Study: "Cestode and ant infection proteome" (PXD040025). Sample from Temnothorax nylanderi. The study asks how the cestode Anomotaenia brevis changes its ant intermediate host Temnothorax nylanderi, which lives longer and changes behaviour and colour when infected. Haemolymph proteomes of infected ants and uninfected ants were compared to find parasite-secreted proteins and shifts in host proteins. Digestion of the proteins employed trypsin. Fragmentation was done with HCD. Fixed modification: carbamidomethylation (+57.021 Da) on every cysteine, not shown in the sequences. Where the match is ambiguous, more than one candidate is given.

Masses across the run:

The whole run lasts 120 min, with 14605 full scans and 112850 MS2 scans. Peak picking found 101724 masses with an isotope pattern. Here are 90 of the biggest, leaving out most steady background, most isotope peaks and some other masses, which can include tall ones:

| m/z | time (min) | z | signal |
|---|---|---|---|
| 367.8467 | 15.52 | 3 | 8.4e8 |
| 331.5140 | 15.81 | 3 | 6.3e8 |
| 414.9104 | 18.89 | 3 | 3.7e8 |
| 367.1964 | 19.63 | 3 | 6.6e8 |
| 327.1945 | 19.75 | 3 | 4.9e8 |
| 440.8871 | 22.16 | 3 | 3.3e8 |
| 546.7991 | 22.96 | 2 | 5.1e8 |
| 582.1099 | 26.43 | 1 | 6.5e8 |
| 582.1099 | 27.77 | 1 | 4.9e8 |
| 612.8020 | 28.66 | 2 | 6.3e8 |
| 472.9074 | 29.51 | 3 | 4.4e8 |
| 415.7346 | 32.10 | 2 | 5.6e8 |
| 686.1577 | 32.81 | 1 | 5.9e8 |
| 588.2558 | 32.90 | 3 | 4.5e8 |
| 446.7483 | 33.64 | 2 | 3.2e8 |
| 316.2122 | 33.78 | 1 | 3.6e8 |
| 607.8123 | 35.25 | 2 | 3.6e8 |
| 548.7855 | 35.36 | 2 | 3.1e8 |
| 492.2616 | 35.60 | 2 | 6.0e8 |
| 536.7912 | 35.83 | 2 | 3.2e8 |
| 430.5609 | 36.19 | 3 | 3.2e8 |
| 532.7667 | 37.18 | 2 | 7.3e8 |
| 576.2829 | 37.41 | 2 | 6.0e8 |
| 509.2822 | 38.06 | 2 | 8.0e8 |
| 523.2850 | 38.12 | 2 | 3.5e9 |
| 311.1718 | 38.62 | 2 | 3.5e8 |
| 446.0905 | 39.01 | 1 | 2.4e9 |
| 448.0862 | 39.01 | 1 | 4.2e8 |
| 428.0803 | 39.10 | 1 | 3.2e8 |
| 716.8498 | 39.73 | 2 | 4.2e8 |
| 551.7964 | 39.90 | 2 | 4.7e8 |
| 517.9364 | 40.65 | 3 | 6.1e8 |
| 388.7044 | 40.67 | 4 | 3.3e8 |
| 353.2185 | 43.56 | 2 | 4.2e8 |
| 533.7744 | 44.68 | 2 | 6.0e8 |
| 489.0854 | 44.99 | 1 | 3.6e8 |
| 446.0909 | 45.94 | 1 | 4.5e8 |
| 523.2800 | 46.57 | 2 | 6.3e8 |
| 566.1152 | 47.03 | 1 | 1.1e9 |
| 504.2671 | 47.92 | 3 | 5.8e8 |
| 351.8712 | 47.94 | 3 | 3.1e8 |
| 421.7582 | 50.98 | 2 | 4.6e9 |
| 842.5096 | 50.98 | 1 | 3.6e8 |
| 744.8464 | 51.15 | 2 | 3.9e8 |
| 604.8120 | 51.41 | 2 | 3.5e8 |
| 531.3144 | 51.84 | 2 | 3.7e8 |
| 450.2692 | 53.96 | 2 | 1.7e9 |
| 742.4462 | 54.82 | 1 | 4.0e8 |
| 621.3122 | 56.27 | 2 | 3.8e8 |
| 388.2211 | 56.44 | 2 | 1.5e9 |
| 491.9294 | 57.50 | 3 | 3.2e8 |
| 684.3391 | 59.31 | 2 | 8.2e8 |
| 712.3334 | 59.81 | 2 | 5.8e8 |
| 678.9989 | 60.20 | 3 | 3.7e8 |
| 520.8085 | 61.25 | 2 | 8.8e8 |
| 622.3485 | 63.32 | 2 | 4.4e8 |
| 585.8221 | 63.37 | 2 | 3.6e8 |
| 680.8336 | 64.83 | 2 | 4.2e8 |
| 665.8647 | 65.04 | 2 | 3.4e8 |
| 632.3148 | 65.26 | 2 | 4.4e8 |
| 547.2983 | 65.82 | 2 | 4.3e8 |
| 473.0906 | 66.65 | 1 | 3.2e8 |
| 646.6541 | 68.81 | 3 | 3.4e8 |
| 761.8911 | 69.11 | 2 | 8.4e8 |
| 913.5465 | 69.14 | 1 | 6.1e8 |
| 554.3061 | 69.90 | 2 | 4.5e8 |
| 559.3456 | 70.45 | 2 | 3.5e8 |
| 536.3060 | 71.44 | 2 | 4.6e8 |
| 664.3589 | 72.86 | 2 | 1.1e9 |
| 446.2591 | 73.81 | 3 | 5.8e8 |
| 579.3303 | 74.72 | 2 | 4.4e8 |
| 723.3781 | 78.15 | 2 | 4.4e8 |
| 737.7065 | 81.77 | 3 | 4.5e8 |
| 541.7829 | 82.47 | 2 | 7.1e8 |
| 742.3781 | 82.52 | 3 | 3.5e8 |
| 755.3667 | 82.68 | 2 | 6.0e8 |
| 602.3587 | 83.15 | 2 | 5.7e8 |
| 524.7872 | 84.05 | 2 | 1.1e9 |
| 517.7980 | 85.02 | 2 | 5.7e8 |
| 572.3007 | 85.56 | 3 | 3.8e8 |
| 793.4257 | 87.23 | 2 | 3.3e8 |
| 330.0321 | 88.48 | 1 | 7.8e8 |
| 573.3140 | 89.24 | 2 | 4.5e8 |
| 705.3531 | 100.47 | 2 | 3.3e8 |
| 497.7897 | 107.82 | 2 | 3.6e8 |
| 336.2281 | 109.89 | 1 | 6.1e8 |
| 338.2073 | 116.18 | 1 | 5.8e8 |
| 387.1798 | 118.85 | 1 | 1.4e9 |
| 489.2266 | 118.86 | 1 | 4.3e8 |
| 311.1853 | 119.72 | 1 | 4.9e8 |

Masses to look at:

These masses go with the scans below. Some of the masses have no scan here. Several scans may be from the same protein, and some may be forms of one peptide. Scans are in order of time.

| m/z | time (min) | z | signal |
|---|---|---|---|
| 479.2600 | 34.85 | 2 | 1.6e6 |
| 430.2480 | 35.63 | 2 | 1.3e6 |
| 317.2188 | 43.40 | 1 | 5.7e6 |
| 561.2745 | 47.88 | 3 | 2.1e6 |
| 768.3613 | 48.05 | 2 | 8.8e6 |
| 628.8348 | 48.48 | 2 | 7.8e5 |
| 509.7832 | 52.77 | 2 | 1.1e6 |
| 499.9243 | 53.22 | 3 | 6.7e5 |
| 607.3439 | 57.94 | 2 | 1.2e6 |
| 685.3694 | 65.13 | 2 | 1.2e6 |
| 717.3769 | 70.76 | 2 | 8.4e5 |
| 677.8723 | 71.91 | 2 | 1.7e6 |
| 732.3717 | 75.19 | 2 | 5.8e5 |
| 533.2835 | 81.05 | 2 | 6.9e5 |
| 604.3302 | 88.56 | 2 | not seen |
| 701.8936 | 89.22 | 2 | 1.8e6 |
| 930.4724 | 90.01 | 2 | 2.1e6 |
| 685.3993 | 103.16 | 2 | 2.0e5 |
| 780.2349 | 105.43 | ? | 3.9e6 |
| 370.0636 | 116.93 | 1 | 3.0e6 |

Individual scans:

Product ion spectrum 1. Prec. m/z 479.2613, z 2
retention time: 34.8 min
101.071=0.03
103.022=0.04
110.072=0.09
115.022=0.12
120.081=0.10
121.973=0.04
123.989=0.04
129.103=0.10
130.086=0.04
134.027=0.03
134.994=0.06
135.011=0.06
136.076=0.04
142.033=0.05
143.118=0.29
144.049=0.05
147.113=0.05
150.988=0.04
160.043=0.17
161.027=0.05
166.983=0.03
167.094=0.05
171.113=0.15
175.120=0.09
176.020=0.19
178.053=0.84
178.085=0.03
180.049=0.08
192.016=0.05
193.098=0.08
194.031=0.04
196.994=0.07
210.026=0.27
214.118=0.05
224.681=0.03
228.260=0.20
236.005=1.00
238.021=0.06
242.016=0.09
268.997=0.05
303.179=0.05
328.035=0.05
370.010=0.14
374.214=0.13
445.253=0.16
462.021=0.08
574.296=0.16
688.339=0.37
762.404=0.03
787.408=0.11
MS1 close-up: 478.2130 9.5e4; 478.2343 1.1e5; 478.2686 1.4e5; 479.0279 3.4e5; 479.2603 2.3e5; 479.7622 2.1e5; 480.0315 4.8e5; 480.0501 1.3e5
Peak annotations: 175.120 = y1 +R, 303.179 = y3 +GA, 374.214 = y4 +A, 445.253 = y5 +A, 574.296 = y6 +E, 688.339 = y7 +N, 787.408 = y8 +V, 171.113 = b2 +GL, 143.118 = a2
Best hit: GLVNEAAGAR
Match probability: 0.99
Lower-ranked matches: none

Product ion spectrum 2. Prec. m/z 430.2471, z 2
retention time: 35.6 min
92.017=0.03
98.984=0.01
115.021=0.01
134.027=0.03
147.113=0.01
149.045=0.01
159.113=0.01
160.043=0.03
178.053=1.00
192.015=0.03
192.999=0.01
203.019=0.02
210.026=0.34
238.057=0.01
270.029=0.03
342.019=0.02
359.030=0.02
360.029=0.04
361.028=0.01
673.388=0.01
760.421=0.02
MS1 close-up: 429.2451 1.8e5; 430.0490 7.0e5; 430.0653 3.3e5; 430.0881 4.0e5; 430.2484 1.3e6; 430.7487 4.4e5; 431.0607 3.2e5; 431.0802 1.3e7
Peak annotations: 147.113 = y1 +K, 673.388 = y6, 760.421 = y7 +S, 159.113 = a2
Best hit: VSALQDVK
Match probability: 0.90
Lower-ranked matches: none

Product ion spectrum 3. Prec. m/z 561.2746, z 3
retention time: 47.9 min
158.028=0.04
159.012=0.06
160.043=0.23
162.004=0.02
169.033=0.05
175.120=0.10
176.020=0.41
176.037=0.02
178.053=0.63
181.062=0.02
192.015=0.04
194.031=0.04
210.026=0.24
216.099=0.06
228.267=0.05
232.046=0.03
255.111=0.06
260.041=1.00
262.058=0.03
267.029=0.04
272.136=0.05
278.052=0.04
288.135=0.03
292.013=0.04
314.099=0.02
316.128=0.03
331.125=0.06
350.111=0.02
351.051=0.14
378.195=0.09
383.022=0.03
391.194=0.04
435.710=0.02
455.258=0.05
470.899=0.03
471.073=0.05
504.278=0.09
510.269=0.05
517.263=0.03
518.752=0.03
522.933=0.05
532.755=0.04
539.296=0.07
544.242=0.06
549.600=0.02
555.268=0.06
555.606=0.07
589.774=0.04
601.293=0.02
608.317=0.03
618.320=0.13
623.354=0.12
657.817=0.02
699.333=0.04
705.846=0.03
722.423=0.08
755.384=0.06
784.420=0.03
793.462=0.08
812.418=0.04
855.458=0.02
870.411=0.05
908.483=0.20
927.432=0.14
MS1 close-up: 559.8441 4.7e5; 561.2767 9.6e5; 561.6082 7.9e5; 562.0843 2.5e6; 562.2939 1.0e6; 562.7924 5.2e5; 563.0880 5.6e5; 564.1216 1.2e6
Peak annotations: 175.120 = y1 +R, 391.194 = y3 +SE, 504.278 = y4 +L, 618.320 = y5 +N, 755.384 = y6 +H, 378.195 = y6^2, 870.411 = y7 +D, 435.710 = y7^2, 705.846 = y12^2, 470.899 = y12^3, 522.933 = y13^3 +R, 272.136 = b2 +DR, 539.296 = b5 +PGI, 699.333 = b6 +C, 812.418 = b7 +L, 927.432 = b8 +D, 532.755 = b9^2 +H, 589.774 = b10^2 +N, 601.293 = y5-NH3, 255.111 = b2-NH3, 784.420 = a7, 555.268 = p-H2O^3, 555.606 = p-NH3^3
Best hit: DRPGICLDHNLSER
Match probability: 0.99
Lower-ranked matches: none

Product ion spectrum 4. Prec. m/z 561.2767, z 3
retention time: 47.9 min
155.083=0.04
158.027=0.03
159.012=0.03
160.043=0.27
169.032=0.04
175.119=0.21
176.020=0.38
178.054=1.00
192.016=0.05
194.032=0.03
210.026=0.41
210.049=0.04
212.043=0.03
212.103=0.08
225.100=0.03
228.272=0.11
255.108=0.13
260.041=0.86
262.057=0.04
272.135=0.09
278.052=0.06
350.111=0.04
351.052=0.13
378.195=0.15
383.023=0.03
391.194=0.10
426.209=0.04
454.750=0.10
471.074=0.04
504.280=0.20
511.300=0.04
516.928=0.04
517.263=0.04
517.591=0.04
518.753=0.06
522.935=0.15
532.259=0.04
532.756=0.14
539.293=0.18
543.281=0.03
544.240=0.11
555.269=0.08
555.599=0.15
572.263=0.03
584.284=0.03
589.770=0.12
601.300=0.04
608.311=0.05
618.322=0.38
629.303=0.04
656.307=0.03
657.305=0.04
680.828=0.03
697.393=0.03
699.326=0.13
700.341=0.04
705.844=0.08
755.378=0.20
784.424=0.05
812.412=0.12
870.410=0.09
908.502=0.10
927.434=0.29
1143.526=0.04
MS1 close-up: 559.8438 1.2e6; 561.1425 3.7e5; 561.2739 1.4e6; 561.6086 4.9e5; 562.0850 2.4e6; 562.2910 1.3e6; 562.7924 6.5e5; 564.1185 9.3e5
Same precursor as scan 3 and at about the same time. The peaks in common include scan 3's y3, y4, y5, y6, y6^2, y7, y12^2 and y13^3.
Peak annotations: 175.119 = y1 +R, 391.194 = y3 +SE, 504.280 = y4 +L, 618.322 = y5 +N, 755.378 = y6 +H, 378.195 = y6^2, 870.410 = y7 +D, 1143.526 = y9 +CL, 572.263 = y9^2, 705.844 = y12^2 +PGI, 522.935 = y13^3 +R, 272.135 = b2 +DR, 426.209 = b4 +PG, 539.293 = b5 +I, 699.326 = b6 +C, 812.412 = b7 +L, 927.434 = b8 +D, 532.756 = b9^2 +H, 589.770 = b10^2 +N, 601.300 = y5-NH3, 255.108 = b2-NH3, 680.828 = b12-H2O^2, 511.300 = a5, 555.269 = p-H2O^3, 555.599 = p-NH3^3, 656.307 = internal PGICLD
Best hit: DRPGICLDHNLSER
Match probability: 0.99
Lower-ranked matches: none

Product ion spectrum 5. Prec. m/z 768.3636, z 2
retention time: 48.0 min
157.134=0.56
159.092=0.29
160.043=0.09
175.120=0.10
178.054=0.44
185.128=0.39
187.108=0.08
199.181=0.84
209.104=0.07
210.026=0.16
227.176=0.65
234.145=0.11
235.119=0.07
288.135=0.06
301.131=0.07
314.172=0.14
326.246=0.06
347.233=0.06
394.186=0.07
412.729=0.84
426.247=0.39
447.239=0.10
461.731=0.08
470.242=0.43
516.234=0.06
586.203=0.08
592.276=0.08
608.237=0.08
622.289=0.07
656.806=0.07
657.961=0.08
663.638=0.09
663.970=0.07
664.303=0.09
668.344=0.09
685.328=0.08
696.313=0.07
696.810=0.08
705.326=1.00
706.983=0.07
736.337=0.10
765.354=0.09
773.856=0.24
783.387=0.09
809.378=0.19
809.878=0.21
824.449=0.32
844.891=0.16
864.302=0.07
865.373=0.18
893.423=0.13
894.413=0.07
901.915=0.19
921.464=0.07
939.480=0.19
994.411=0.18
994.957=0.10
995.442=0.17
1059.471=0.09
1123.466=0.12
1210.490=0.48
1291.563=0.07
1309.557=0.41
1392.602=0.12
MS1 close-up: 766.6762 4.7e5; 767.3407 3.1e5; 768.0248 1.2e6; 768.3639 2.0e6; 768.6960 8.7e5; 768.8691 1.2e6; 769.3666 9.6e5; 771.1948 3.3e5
Peak annotations: 234.145 = y2 +SK, 347.233 = y3 +I, 622.289 = y5 +CD, 736.337 = y6 +N, 865.373 = y7 +E, 994.411 = y8 +E, 1123.466 = y9 +E, 1210.490 = y10 +S, 1309.557 = y11 +V, 227.176 = b2 +II, 326.246 = b3 +V, 1291.563 = y11-H2O, 199.181 = a2
Best hit: IIVSEEENCDISK
Match probability: 0.90
Lower-ranked matches: none
Another precursor seems to contribute: ALEWNAAHPEEDDGGQRPPGR (3+), giving 175.120 = y1, 185.128 = b2, 314.172 = b3, 426.247 = y4, 685.328 = b6, 824.449 = y8, 893.423 = b8, 939.480 = y9

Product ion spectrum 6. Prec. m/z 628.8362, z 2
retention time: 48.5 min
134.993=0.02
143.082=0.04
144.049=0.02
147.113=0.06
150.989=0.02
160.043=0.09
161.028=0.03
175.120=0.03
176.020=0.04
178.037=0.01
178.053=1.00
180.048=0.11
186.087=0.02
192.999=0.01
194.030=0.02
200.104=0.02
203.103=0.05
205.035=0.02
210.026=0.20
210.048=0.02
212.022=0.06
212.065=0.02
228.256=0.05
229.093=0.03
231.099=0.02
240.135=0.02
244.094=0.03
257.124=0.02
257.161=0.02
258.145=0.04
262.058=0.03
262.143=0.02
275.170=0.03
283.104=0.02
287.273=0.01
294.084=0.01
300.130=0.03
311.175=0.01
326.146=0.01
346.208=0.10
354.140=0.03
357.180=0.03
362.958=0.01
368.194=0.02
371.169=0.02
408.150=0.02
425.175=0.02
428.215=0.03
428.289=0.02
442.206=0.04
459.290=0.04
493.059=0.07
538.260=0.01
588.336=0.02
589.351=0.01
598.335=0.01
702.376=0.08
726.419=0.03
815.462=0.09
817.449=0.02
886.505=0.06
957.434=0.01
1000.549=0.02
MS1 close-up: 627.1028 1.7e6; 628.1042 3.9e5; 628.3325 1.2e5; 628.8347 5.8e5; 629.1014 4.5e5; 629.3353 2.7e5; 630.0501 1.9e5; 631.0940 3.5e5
Peak annotations: 147.113 = y1 +K, 275.170 = y2 +Q, 346.208 = y3 +A, 459.290 = y4 +I, 588.336 = y5 +E, 702.376 = y6 +N, 815.462 = y7 +L, 886.505 = y8 +A, 1000.549 = y9 +N, 143.082 = b2 +AA, 257.124 = b3 +N, 371.169 = b4 +N, 442.206 = b5 +A, 257.161 = y2-H2O, 258.145 = y2-NH3, 354.140 = b4-NH3, 425.175 = b5-NH3, 538.260 = b6-NH3, 300.130 = internal ANN, 357.180 = internal LNE, 428.215 = internal ALNE
Best hit: AANNALNEIAQK
Match probability: 0.99
Lower-ranked matches: none

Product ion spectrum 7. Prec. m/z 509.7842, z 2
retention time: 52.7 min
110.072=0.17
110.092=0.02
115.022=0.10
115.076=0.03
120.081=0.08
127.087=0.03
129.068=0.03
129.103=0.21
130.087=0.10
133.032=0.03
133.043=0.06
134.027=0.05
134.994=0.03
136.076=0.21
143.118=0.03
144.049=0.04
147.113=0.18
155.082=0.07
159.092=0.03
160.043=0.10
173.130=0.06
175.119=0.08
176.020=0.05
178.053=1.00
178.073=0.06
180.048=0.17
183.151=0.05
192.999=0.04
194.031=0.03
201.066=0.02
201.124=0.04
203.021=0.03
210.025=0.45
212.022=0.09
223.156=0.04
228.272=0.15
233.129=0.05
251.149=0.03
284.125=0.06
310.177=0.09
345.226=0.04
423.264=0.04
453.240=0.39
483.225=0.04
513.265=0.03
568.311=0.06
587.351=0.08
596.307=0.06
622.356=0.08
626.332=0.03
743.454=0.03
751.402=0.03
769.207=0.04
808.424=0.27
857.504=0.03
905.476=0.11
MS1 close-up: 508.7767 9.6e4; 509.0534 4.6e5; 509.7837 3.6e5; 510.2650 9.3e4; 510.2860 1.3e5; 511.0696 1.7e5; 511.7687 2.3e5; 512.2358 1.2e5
Peak annotations: 147.113 = y1 +K, 310.177 = y2 +Y, 423.264 = y3 +L, 622.356 = y6 +GAA, 751.402 = y7 +E, 808.424 = y8 +G, 905.476 = y9 +P, 453.240 = y9^2, 596.307 = b7, 129.103 = y1-H2O, 130.087 = y1-NH3, 183.151 = a2, 568.311 = a7, 284.125 = internal PGE, 483.225 = internal PGEGAA, 136.076 = immonium Y
Best hit: LPGEGAALYK
Match probability: 0.99
Lower-ranked matches: none

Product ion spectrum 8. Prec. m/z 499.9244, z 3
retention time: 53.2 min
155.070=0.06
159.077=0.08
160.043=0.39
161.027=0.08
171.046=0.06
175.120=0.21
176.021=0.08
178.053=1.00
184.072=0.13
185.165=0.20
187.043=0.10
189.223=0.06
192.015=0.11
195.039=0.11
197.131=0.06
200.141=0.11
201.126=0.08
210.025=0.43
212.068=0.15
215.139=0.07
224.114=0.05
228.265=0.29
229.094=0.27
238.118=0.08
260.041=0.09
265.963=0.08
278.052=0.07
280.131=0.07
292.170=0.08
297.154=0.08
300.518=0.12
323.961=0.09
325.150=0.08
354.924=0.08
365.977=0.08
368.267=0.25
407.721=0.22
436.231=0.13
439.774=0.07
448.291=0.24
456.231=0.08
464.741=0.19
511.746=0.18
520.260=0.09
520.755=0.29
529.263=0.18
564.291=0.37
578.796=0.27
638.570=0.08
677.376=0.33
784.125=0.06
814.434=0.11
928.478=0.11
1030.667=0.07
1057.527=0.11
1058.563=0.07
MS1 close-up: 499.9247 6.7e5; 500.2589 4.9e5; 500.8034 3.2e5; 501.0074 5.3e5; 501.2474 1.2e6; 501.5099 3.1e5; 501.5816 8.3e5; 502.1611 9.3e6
Peak annotations: 175.120 = y1 +R, 436.231 = y3 +NF, 564.291 = y4 +Q, 677.376 = y5 +I, 814.434 = y6 +H, 407.721 = y6^2, 928.478 = y7 +N, 464.741 = y7^2, 1057.527 = y8 +E, 529.263 = y8^2, 578.796 = y9^2 +V, 229.094 = b2 +NN, 456.231 = y7-NH3^2, 520.260 = y8-H2O^2, 520.755 = y8-NH3^2, 212.068 = b2-NH3, 325.150 = b3-NH3
Best hit: NNLVENHIQNFR
Match probability: 0.99
Lower-ranked matches: none

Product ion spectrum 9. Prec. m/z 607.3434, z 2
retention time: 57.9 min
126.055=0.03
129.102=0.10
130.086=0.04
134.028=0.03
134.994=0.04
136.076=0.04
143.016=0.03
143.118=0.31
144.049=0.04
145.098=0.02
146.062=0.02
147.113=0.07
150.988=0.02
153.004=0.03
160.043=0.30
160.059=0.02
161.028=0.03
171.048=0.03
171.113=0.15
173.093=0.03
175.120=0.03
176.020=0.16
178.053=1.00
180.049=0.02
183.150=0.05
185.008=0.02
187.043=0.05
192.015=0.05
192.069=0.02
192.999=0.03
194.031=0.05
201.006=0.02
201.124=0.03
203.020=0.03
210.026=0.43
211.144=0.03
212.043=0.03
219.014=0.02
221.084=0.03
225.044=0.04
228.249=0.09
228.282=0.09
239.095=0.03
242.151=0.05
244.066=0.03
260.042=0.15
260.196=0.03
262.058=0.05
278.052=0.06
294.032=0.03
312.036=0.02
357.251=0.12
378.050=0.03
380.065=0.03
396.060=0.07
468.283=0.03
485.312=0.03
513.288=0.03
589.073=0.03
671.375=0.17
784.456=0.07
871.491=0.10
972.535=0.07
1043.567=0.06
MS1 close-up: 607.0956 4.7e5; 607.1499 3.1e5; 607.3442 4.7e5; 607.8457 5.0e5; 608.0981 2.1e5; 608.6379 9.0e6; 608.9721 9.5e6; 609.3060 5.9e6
Peak annotations: 147.113 = y1 +K, 260.196 = y2 +I, 357.251 = y3 +P, 485.312 = y4 +Q, 671.375 = y6 +GE, 784.456 = y7 +I, 871.491 = y8 +S, 972.535 = y9 +T, 1043.567 = y10 +A, 171.113 = b2 +GI, 242.151 = b3 +A, 129.102 = y1-H2O, 130.086 = y1-NH3, 468.283 = y4-NH3, 513.288 = y10-H2O^2, 143.118 = a2
Best hit: GIATSIGEQPIK
Match probability: 0.99
Lower-ranked matches: none

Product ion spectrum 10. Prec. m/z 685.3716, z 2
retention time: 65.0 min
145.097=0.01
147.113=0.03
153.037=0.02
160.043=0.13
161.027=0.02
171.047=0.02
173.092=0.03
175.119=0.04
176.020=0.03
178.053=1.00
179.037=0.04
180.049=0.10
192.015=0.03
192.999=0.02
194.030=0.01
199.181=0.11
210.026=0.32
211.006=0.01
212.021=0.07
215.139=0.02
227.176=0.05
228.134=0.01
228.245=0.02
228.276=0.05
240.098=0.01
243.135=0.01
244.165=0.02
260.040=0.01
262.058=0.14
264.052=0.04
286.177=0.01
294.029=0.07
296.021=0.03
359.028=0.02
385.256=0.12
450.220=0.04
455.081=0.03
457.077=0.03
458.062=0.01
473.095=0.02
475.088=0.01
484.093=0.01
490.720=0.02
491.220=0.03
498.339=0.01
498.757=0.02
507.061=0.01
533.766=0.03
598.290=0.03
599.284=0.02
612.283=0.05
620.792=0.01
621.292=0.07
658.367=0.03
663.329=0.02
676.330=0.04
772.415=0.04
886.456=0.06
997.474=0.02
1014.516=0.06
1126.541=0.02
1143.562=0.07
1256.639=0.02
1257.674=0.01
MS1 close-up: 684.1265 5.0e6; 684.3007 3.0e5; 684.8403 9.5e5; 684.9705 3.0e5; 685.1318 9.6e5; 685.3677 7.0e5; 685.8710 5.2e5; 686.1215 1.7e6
Peak annotations: 175.119 = y1 +R, 385.256 = y3 +PI, 498.339 = y4 +L, 658.367 = y5 +C, 772.415 = y6 +N, 886.456 = y7 +N, 1014.516 = y8 +Q, 1143.562 = y9 +E, 1256.639 = y10 +L, 227.176 = b2 +IL, 1126.541 = y9-NH3, 199.181 = a2
Best hit: ILEQNNCLPIR
Match probability: 0.90
Lower-ranked matches: none

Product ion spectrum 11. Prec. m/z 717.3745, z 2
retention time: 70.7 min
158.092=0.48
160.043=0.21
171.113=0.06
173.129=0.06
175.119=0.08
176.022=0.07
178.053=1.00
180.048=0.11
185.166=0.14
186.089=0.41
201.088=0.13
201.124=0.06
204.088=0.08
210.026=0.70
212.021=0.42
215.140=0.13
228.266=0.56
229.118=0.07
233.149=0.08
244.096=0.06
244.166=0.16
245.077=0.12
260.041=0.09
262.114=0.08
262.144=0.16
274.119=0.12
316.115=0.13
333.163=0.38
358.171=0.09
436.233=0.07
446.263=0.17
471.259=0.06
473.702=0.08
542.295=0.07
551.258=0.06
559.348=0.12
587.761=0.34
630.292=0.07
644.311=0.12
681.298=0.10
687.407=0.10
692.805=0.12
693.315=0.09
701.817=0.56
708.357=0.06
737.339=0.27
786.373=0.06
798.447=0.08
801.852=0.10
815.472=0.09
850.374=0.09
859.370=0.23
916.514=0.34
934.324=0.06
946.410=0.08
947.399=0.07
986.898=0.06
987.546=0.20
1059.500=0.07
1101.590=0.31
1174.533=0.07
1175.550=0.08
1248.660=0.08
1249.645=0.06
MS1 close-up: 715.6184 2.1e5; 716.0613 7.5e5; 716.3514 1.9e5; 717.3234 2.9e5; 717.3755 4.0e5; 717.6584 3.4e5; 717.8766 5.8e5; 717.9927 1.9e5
Peak annotations: 262.144 = y2 +DK, 446.263 = y4 +IA, 559.348 = y5 +L, 687.407 = y6 +Q, 815.472 = y7 +Q, 916.514 = y8 +T, 987.546 = y9 +A, 1248.660 = y11 +FN, 186.089 = b2 +NA, 1101.590 = b10, 798.447 = y7-NH3, 542.295 = y10-H2O^2, 158.092 = a2, 708.357 = p-H2O^2, 358.171 = internal TQQ, 471.259 = internal TQQL
Best hit: NAFNATQQLIADK
Match probability: 0.99
Lower-ranked matches: none

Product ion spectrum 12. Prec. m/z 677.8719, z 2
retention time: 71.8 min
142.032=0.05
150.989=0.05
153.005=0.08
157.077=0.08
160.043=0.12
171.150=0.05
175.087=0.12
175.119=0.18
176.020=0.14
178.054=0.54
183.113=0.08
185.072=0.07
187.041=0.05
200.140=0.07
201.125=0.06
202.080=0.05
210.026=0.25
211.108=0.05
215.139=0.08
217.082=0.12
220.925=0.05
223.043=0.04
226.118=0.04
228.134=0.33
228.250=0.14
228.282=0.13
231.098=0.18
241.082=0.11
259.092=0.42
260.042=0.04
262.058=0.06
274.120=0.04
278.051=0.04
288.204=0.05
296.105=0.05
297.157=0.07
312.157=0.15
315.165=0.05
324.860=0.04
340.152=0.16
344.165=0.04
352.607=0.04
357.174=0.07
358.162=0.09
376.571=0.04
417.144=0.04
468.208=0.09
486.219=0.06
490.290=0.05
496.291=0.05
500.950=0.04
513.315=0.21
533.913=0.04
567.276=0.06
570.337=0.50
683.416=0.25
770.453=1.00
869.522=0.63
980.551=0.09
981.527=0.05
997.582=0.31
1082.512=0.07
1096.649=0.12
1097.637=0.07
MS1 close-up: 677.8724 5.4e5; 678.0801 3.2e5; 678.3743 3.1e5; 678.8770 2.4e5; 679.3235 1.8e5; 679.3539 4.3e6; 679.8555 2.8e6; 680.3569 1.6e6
Peak annotations: 175.119 = y1 +R, 288.204 = y2 +L, 513.315 = y4 +PQ, 570.337 = y5 +G, 683.416 = y6 +L, 770.453 = y7 +S, 869.522 = y8 +V, 997.582 = y9 +Q, 1096.649 = y10 +V, 259.092 = b2 +EE, 358.162 = b3 +V, 486.219 = b4 +Q, 496.291 = y4-NH3, 980.551 = y9-NH3, 490.290 = y9-H2O^2, 241.082 = b2-H2O, 340.152 = b3-H2O, 468.208 = b4-H2O, 567.276 = b5-H2O, 231.098 = a2, 183.113 = internal SL-H2O, 200.140 = internal VQ-CO, 201.125 = internal SL, 226.118 = internal PQ, 228.134 = internal VQ, 297.157 = internal QVS-H2O, 315.165 = internal QVS
Best hit: EEVQVSLGPQLR
Match probability: 0.99
Lower-ranked matches: none

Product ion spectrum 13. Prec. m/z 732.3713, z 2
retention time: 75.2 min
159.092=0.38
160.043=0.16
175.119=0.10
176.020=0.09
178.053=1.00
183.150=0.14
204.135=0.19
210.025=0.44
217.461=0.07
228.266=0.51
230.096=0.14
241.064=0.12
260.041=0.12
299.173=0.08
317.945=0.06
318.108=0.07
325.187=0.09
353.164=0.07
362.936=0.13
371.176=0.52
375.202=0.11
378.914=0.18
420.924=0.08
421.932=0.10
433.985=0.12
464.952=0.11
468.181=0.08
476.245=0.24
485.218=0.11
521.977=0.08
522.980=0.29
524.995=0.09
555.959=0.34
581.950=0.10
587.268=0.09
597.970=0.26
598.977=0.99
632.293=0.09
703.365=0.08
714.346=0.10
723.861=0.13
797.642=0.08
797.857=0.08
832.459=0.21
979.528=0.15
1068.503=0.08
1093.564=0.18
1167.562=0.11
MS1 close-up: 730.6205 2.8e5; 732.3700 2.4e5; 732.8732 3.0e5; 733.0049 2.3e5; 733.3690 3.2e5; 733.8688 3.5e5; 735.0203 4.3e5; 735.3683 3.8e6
Peak annotations: 204.135 = y2 +GK, 375.202 = y4 +GN, 476.245 = y5 +T, 832.459 = y9, 979.528 = y10 +F, 1093.564 = y11 +N, 371.176 = b3 +CPI, 485.218 = b4 +N, 632.293 = b5 +F, 353.164 = b3-H2O, 230.096 = a2, 723.861 = p-NH3^2, 325.187 = internal PIN
Best hit: CPINFVGTVTGNGK
Match probability: 0.90
Lower-ranked matches: none

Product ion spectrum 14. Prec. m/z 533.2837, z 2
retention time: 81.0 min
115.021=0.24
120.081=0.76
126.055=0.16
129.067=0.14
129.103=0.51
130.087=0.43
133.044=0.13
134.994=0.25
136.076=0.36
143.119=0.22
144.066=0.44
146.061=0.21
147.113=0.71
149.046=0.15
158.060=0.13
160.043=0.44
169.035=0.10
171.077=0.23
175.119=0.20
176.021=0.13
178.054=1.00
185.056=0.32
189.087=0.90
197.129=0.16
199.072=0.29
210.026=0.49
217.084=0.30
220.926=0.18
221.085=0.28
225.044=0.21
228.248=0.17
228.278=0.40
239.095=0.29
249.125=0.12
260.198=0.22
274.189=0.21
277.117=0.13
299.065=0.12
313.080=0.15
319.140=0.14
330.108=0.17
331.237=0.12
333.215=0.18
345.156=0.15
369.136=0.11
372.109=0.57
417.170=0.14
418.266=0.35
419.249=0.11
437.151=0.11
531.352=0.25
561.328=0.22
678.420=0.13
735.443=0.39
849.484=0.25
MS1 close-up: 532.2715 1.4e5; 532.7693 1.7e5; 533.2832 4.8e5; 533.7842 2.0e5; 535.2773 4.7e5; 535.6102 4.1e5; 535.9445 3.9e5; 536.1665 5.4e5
Peak annotations: 147.113 = y1 +K, 260.198 = y2 +I, 331.237 = y3 +A, 418.266 = y4 +S, 531.352 = y5 +L, 678.420 = y6 +F, 735.443 = y7 +G, 849.484 = y8 +N, 217.084 = b2 +DT, 129.103 = y1-H2O, 130.087 = y1-NH3, 199.072 = b2-H2O, 189.087 = a2, 319.140 = internal NGF, 120.081 = immonium F
Best hit: DTNGFLSAIK
Match probability: 0.99
Lower-ranked matches: none

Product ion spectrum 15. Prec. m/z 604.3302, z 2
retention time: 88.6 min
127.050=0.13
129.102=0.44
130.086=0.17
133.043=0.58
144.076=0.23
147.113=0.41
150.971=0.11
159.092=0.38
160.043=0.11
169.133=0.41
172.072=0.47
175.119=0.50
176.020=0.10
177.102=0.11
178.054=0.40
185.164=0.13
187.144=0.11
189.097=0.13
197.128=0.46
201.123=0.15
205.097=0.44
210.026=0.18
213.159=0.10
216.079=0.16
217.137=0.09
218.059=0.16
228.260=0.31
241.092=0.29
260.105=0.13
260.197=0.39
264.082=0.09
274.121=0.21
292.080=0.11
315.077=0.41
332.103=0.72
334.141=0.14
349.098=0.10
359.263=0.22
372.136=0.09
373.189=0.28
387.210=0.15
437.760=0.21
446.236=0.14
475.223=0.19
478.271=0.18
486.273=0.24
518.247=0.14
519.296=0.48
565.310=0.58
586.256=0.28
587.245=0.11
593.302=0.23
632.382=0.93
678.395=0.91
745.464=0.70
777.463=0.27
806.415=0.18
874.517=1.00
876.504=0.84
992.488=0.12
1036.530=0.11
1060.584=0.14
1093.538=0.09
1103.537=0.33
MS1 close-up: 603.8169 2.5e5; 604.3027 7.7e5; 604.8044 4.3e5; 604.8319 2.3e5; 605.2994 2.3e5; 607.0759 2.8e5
Peak annotations: 175.119 = y1 +R, 478.271 = y4 +GFV, 565.310 = y5 +S, 678.395 = y6 +I, 777.463 = y7 +V, 874.517 = y8 +P, 437.760 = y8^2, 1060.584 = y10 +GE, 205.097 = b2 +FG, 334.141 = b3 +E, 177.102 = a2
Best hit: FGEPVISGFVR
Match probability: 0.99
Lower-ranked matches: none

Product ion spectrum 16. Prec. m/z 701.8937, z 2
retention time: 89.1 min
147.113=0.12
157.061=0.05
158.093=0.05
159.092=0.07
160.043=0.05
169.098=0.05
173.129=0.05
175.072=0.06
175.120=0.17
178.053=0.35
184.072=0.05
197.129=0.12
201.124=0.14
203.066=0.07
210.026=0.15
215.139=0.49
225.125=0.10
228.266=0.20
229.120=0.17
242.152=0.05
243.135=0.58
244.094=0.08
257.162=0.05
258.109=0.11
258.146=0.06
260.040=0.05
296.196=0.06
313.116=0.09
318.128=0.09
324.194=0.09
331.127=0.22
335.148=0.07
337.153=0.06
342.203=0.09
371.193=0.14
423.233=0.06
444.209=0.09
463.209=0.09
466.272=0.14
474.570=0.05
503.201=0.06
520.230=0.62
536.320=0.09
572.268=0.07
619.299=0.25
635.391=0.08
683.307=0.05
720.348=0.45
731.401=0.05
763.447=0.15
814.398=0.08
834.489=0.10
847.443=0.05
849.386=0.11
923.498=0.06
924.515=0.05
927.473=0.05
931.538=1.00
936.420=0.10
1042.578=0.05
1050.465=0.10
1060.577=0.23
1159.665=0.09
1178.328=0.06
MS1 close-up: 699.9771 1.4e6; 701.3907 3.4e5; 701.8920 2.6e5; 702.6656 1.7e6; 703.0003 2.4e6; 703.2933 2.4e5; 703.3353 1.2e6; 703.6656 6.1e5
Peak annotations: 175.120 = y1 +R, 423.233 = y3 +FT, 536.320 = y4 +I, 635.391 = y5 +V, 763.447 = y7 +GA, 834.489 = y8 +A, 931.538 = y9 +P, 466.272 = y9^2, 1060.577 = y10 +E, 1159.665 = y11 +V, 243.135 = b2 +EL, 342.203 = b3 +V, 158.093 = y1-NH3, 1042.578 = y10-H2O, 225.125 = b2-H2O, 324.194 = b3-H2O, 215.139 = a2, 169.098 = internal PA, 201.124 = internal VE-CO, 229.120 = internal VE
Best hit: ELVEPAGAVIFTR isolated at M+1
Match probability: 0.99
Lower-ranked matches: none

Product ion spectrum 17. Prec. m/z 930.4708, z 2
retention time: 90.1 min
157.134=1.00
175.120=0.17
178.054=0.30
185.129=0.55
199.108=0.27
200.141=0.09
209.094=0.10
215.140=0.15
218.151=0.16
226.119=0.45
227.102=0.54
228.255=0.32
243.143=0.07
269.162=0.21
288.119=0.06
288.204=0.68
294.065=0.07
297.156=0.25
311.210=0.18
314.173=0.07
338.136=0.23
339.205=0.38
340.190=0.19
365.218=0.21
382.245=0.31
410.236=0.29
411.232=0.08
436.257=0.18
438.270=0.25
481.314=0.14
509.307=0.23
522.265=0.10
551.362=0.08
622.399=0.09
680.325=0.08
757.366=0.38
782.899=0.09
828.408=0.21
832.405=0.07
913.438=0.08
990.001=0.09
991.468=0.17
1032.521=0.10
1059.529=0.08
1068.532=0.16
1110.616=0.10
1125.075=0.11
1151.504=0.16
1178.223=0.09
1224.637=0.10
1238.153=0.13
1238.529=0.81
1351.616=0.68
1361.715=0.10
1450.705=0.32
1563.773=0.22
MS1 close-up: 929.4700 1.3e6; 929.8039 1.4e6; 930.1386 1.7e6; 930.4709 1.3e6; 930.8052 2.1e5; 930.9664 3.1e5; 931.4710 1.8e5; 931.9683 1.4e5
Peak annotations: 175.120 = y1 +R, 288.204 = y2 +I, 757.366 = y6, 828.408 = y7 +A, 991.468 = y8 +Y, 1151.504 = y9 +C, 1238.529 = y10 +S, 1351.616 = y11 +I, 1563.773 = y13 +LV, 226.119 = b3 +APG, 297.156 = b4 +A, 410.236 = b5 +L, 509.307 = b6 +V, 622.399 = b7 +I, 1032.521 = b10 +SCY, 269.162 = a4, 382.245 = a5, 481.314 = a6, 157.134 = internal AL-CO, 185.129 = internal AL, 339.205 = internal PGAL, 438.270 = internal PGALV
Best hit: APGALVISCYAPCPDIR
Match probability: 0.90
Lower-ranked matches: none

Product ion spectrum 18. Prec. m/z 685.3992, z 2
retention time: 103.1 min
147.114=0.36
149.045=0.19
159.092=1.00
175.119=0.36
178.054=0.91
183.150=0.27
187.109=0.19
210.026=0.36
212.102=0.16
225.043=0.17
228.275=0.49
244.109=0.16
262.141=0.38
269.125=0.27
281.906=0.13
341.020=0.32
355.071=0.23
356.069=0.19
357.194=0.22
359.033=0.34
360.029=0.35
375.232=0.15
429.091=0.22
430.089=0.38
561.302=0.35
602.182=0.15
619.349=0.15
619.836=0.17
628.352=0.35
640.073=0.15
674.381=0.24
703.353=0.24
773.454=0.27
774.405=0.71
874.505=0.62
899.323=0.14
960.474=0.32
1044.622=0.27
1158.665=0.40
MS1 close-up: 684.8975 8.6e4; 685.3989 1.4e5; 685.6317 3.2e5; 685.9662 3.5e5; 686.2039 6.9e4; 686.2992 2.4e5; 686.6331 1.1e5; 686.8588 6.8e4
Peak annotations: 175.119 = y1 +R, 561.302 = y5, 674.381 = y6 +L, 773.454 = y7 +V, 874.505 = y8 +T, 1044.622 = y10 +GL, 1158.665 = y11 +N, 628.352 = y12^2 +P, 619.349 = y12-H2O^2, 619.836 = y12-NH3^2, 183.150 = a2, 269.125 = internal PNG
Best hit: LPNGLTVLSALDR isolated at M+1
Match probability: 0.99
Lower-ranked matches: none

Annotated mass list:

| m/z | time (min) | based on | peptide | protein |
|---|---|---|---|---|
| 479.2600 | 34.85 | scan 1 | GLVNEAAGAR | phosphoribosylformylglycinamidine synthase (A0A6J1R6K9) |
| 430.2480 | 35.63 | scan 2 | VSALQDVK | phosphoribosylformylglycinamidine synthase (A0A6J1R6K9) |
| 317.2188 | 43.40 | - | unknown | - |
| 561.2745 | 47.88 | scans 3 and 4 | DRPGICLDHNLSER | phosphoribosylformylglycinamidine synthase (A0A6J1R6K9) |
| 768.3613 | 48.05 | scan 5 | IIVSEEENCDISK | phosphoribosylformylglycinamidine synthase (A0A6J1R6K9) |
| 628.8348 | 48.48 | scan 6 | AANNALNEIAQK | Dolichyl-diphosphooligosaccharide--protein glycosyltransferase subunit 1 (A0A6J1Q0S1) |
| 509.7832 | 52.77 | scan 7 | LPGEGAALYK | phosphoribosylformylglycinamidine synthase (A0A6J1R6K9) |
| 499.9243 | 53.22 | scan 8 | NNLVENHIQNFR | Dolichyl-diphosphooligosaccharide--protein glycosyltransferase subunit 1 (A0A6J1Q0S1) |
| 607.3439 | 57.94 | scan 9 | GIATSIGEQPIK | phosphoribosylformylglycinamidine synthase (A0A6J1R6K9) |
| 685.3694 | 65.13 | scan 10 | ILEQNNCLPIR | phosphoribosylformylglycinamidine synthase (A0A6J1R6K9) |
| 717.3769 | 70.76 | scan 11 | NAFNATQQLIADK | phosphoribosylformylglycinamidine synthase (A0A6J1R6K9) |
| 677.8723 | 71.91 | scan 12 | EEVQVSLGPQLR | 40S ribosomal protein S14a (A0A6J1R0X7) |
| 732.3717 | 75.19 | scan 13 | CPINFVGTVTGNGK | phosphoribosylformylglycinamidine synthase (A0A6J1R6K9) |
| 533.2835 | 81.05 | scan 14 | DTNGFLSAIK | Dolichyl-diphosphooligosaccharide--protein glycosyltransferase subunit 1 (A0A6J1Q0S1) |
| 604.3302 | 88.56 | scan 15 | FGEPVISGFVR | phosphoribosylformylglycinamidine synthase (A0A6J1R6K9) |
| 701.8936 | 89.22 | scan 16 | ELVEPAGAVIFTR isolated at M+1 | phosphoribosylformylglycinamidine synthase (A0A6J1R6K9) |
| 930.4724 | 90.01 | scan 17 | APGALVISCYAPCPDIR | phosphoribosylformylglycinamidine synthase (A0A6J1R6K9) |
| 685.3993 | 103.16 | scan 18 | LPNGLTVLSALDR isolated at M+1 | phosphoribosylformylglycinamidine synthase (A0A6J1R6K9) |
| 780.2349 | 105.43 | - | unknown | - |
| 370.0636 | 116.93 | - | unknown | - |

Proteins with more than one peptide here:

- Scans 1, 2, 3, 4, 5, 7, 9, 10, 11, 13, 15, 16, 17 and 18: 13 peptides of phosphoribosylformylglycinamidine synthase (LOC112465303, A0A6J1R6K9, Temnothorax curvispinosus). These scans cover residues 46-56, 178-190, 234-260, 306-318, 371-392, 407-414, 425-434, 470-486, 543-555, 829-842 and 888-898 of its 903 residues.
- Scans 6, 8 and 14: 3 peptides of Dolichyl-diphosphooligosaccharide--protein glycosyltransferase subunit 1 (LOC112456333, A0A6J1Q0S1, Temnothorax curvispinosus). These scans cover residues 412-423, 506-515 and 523-534 of its 607 residues.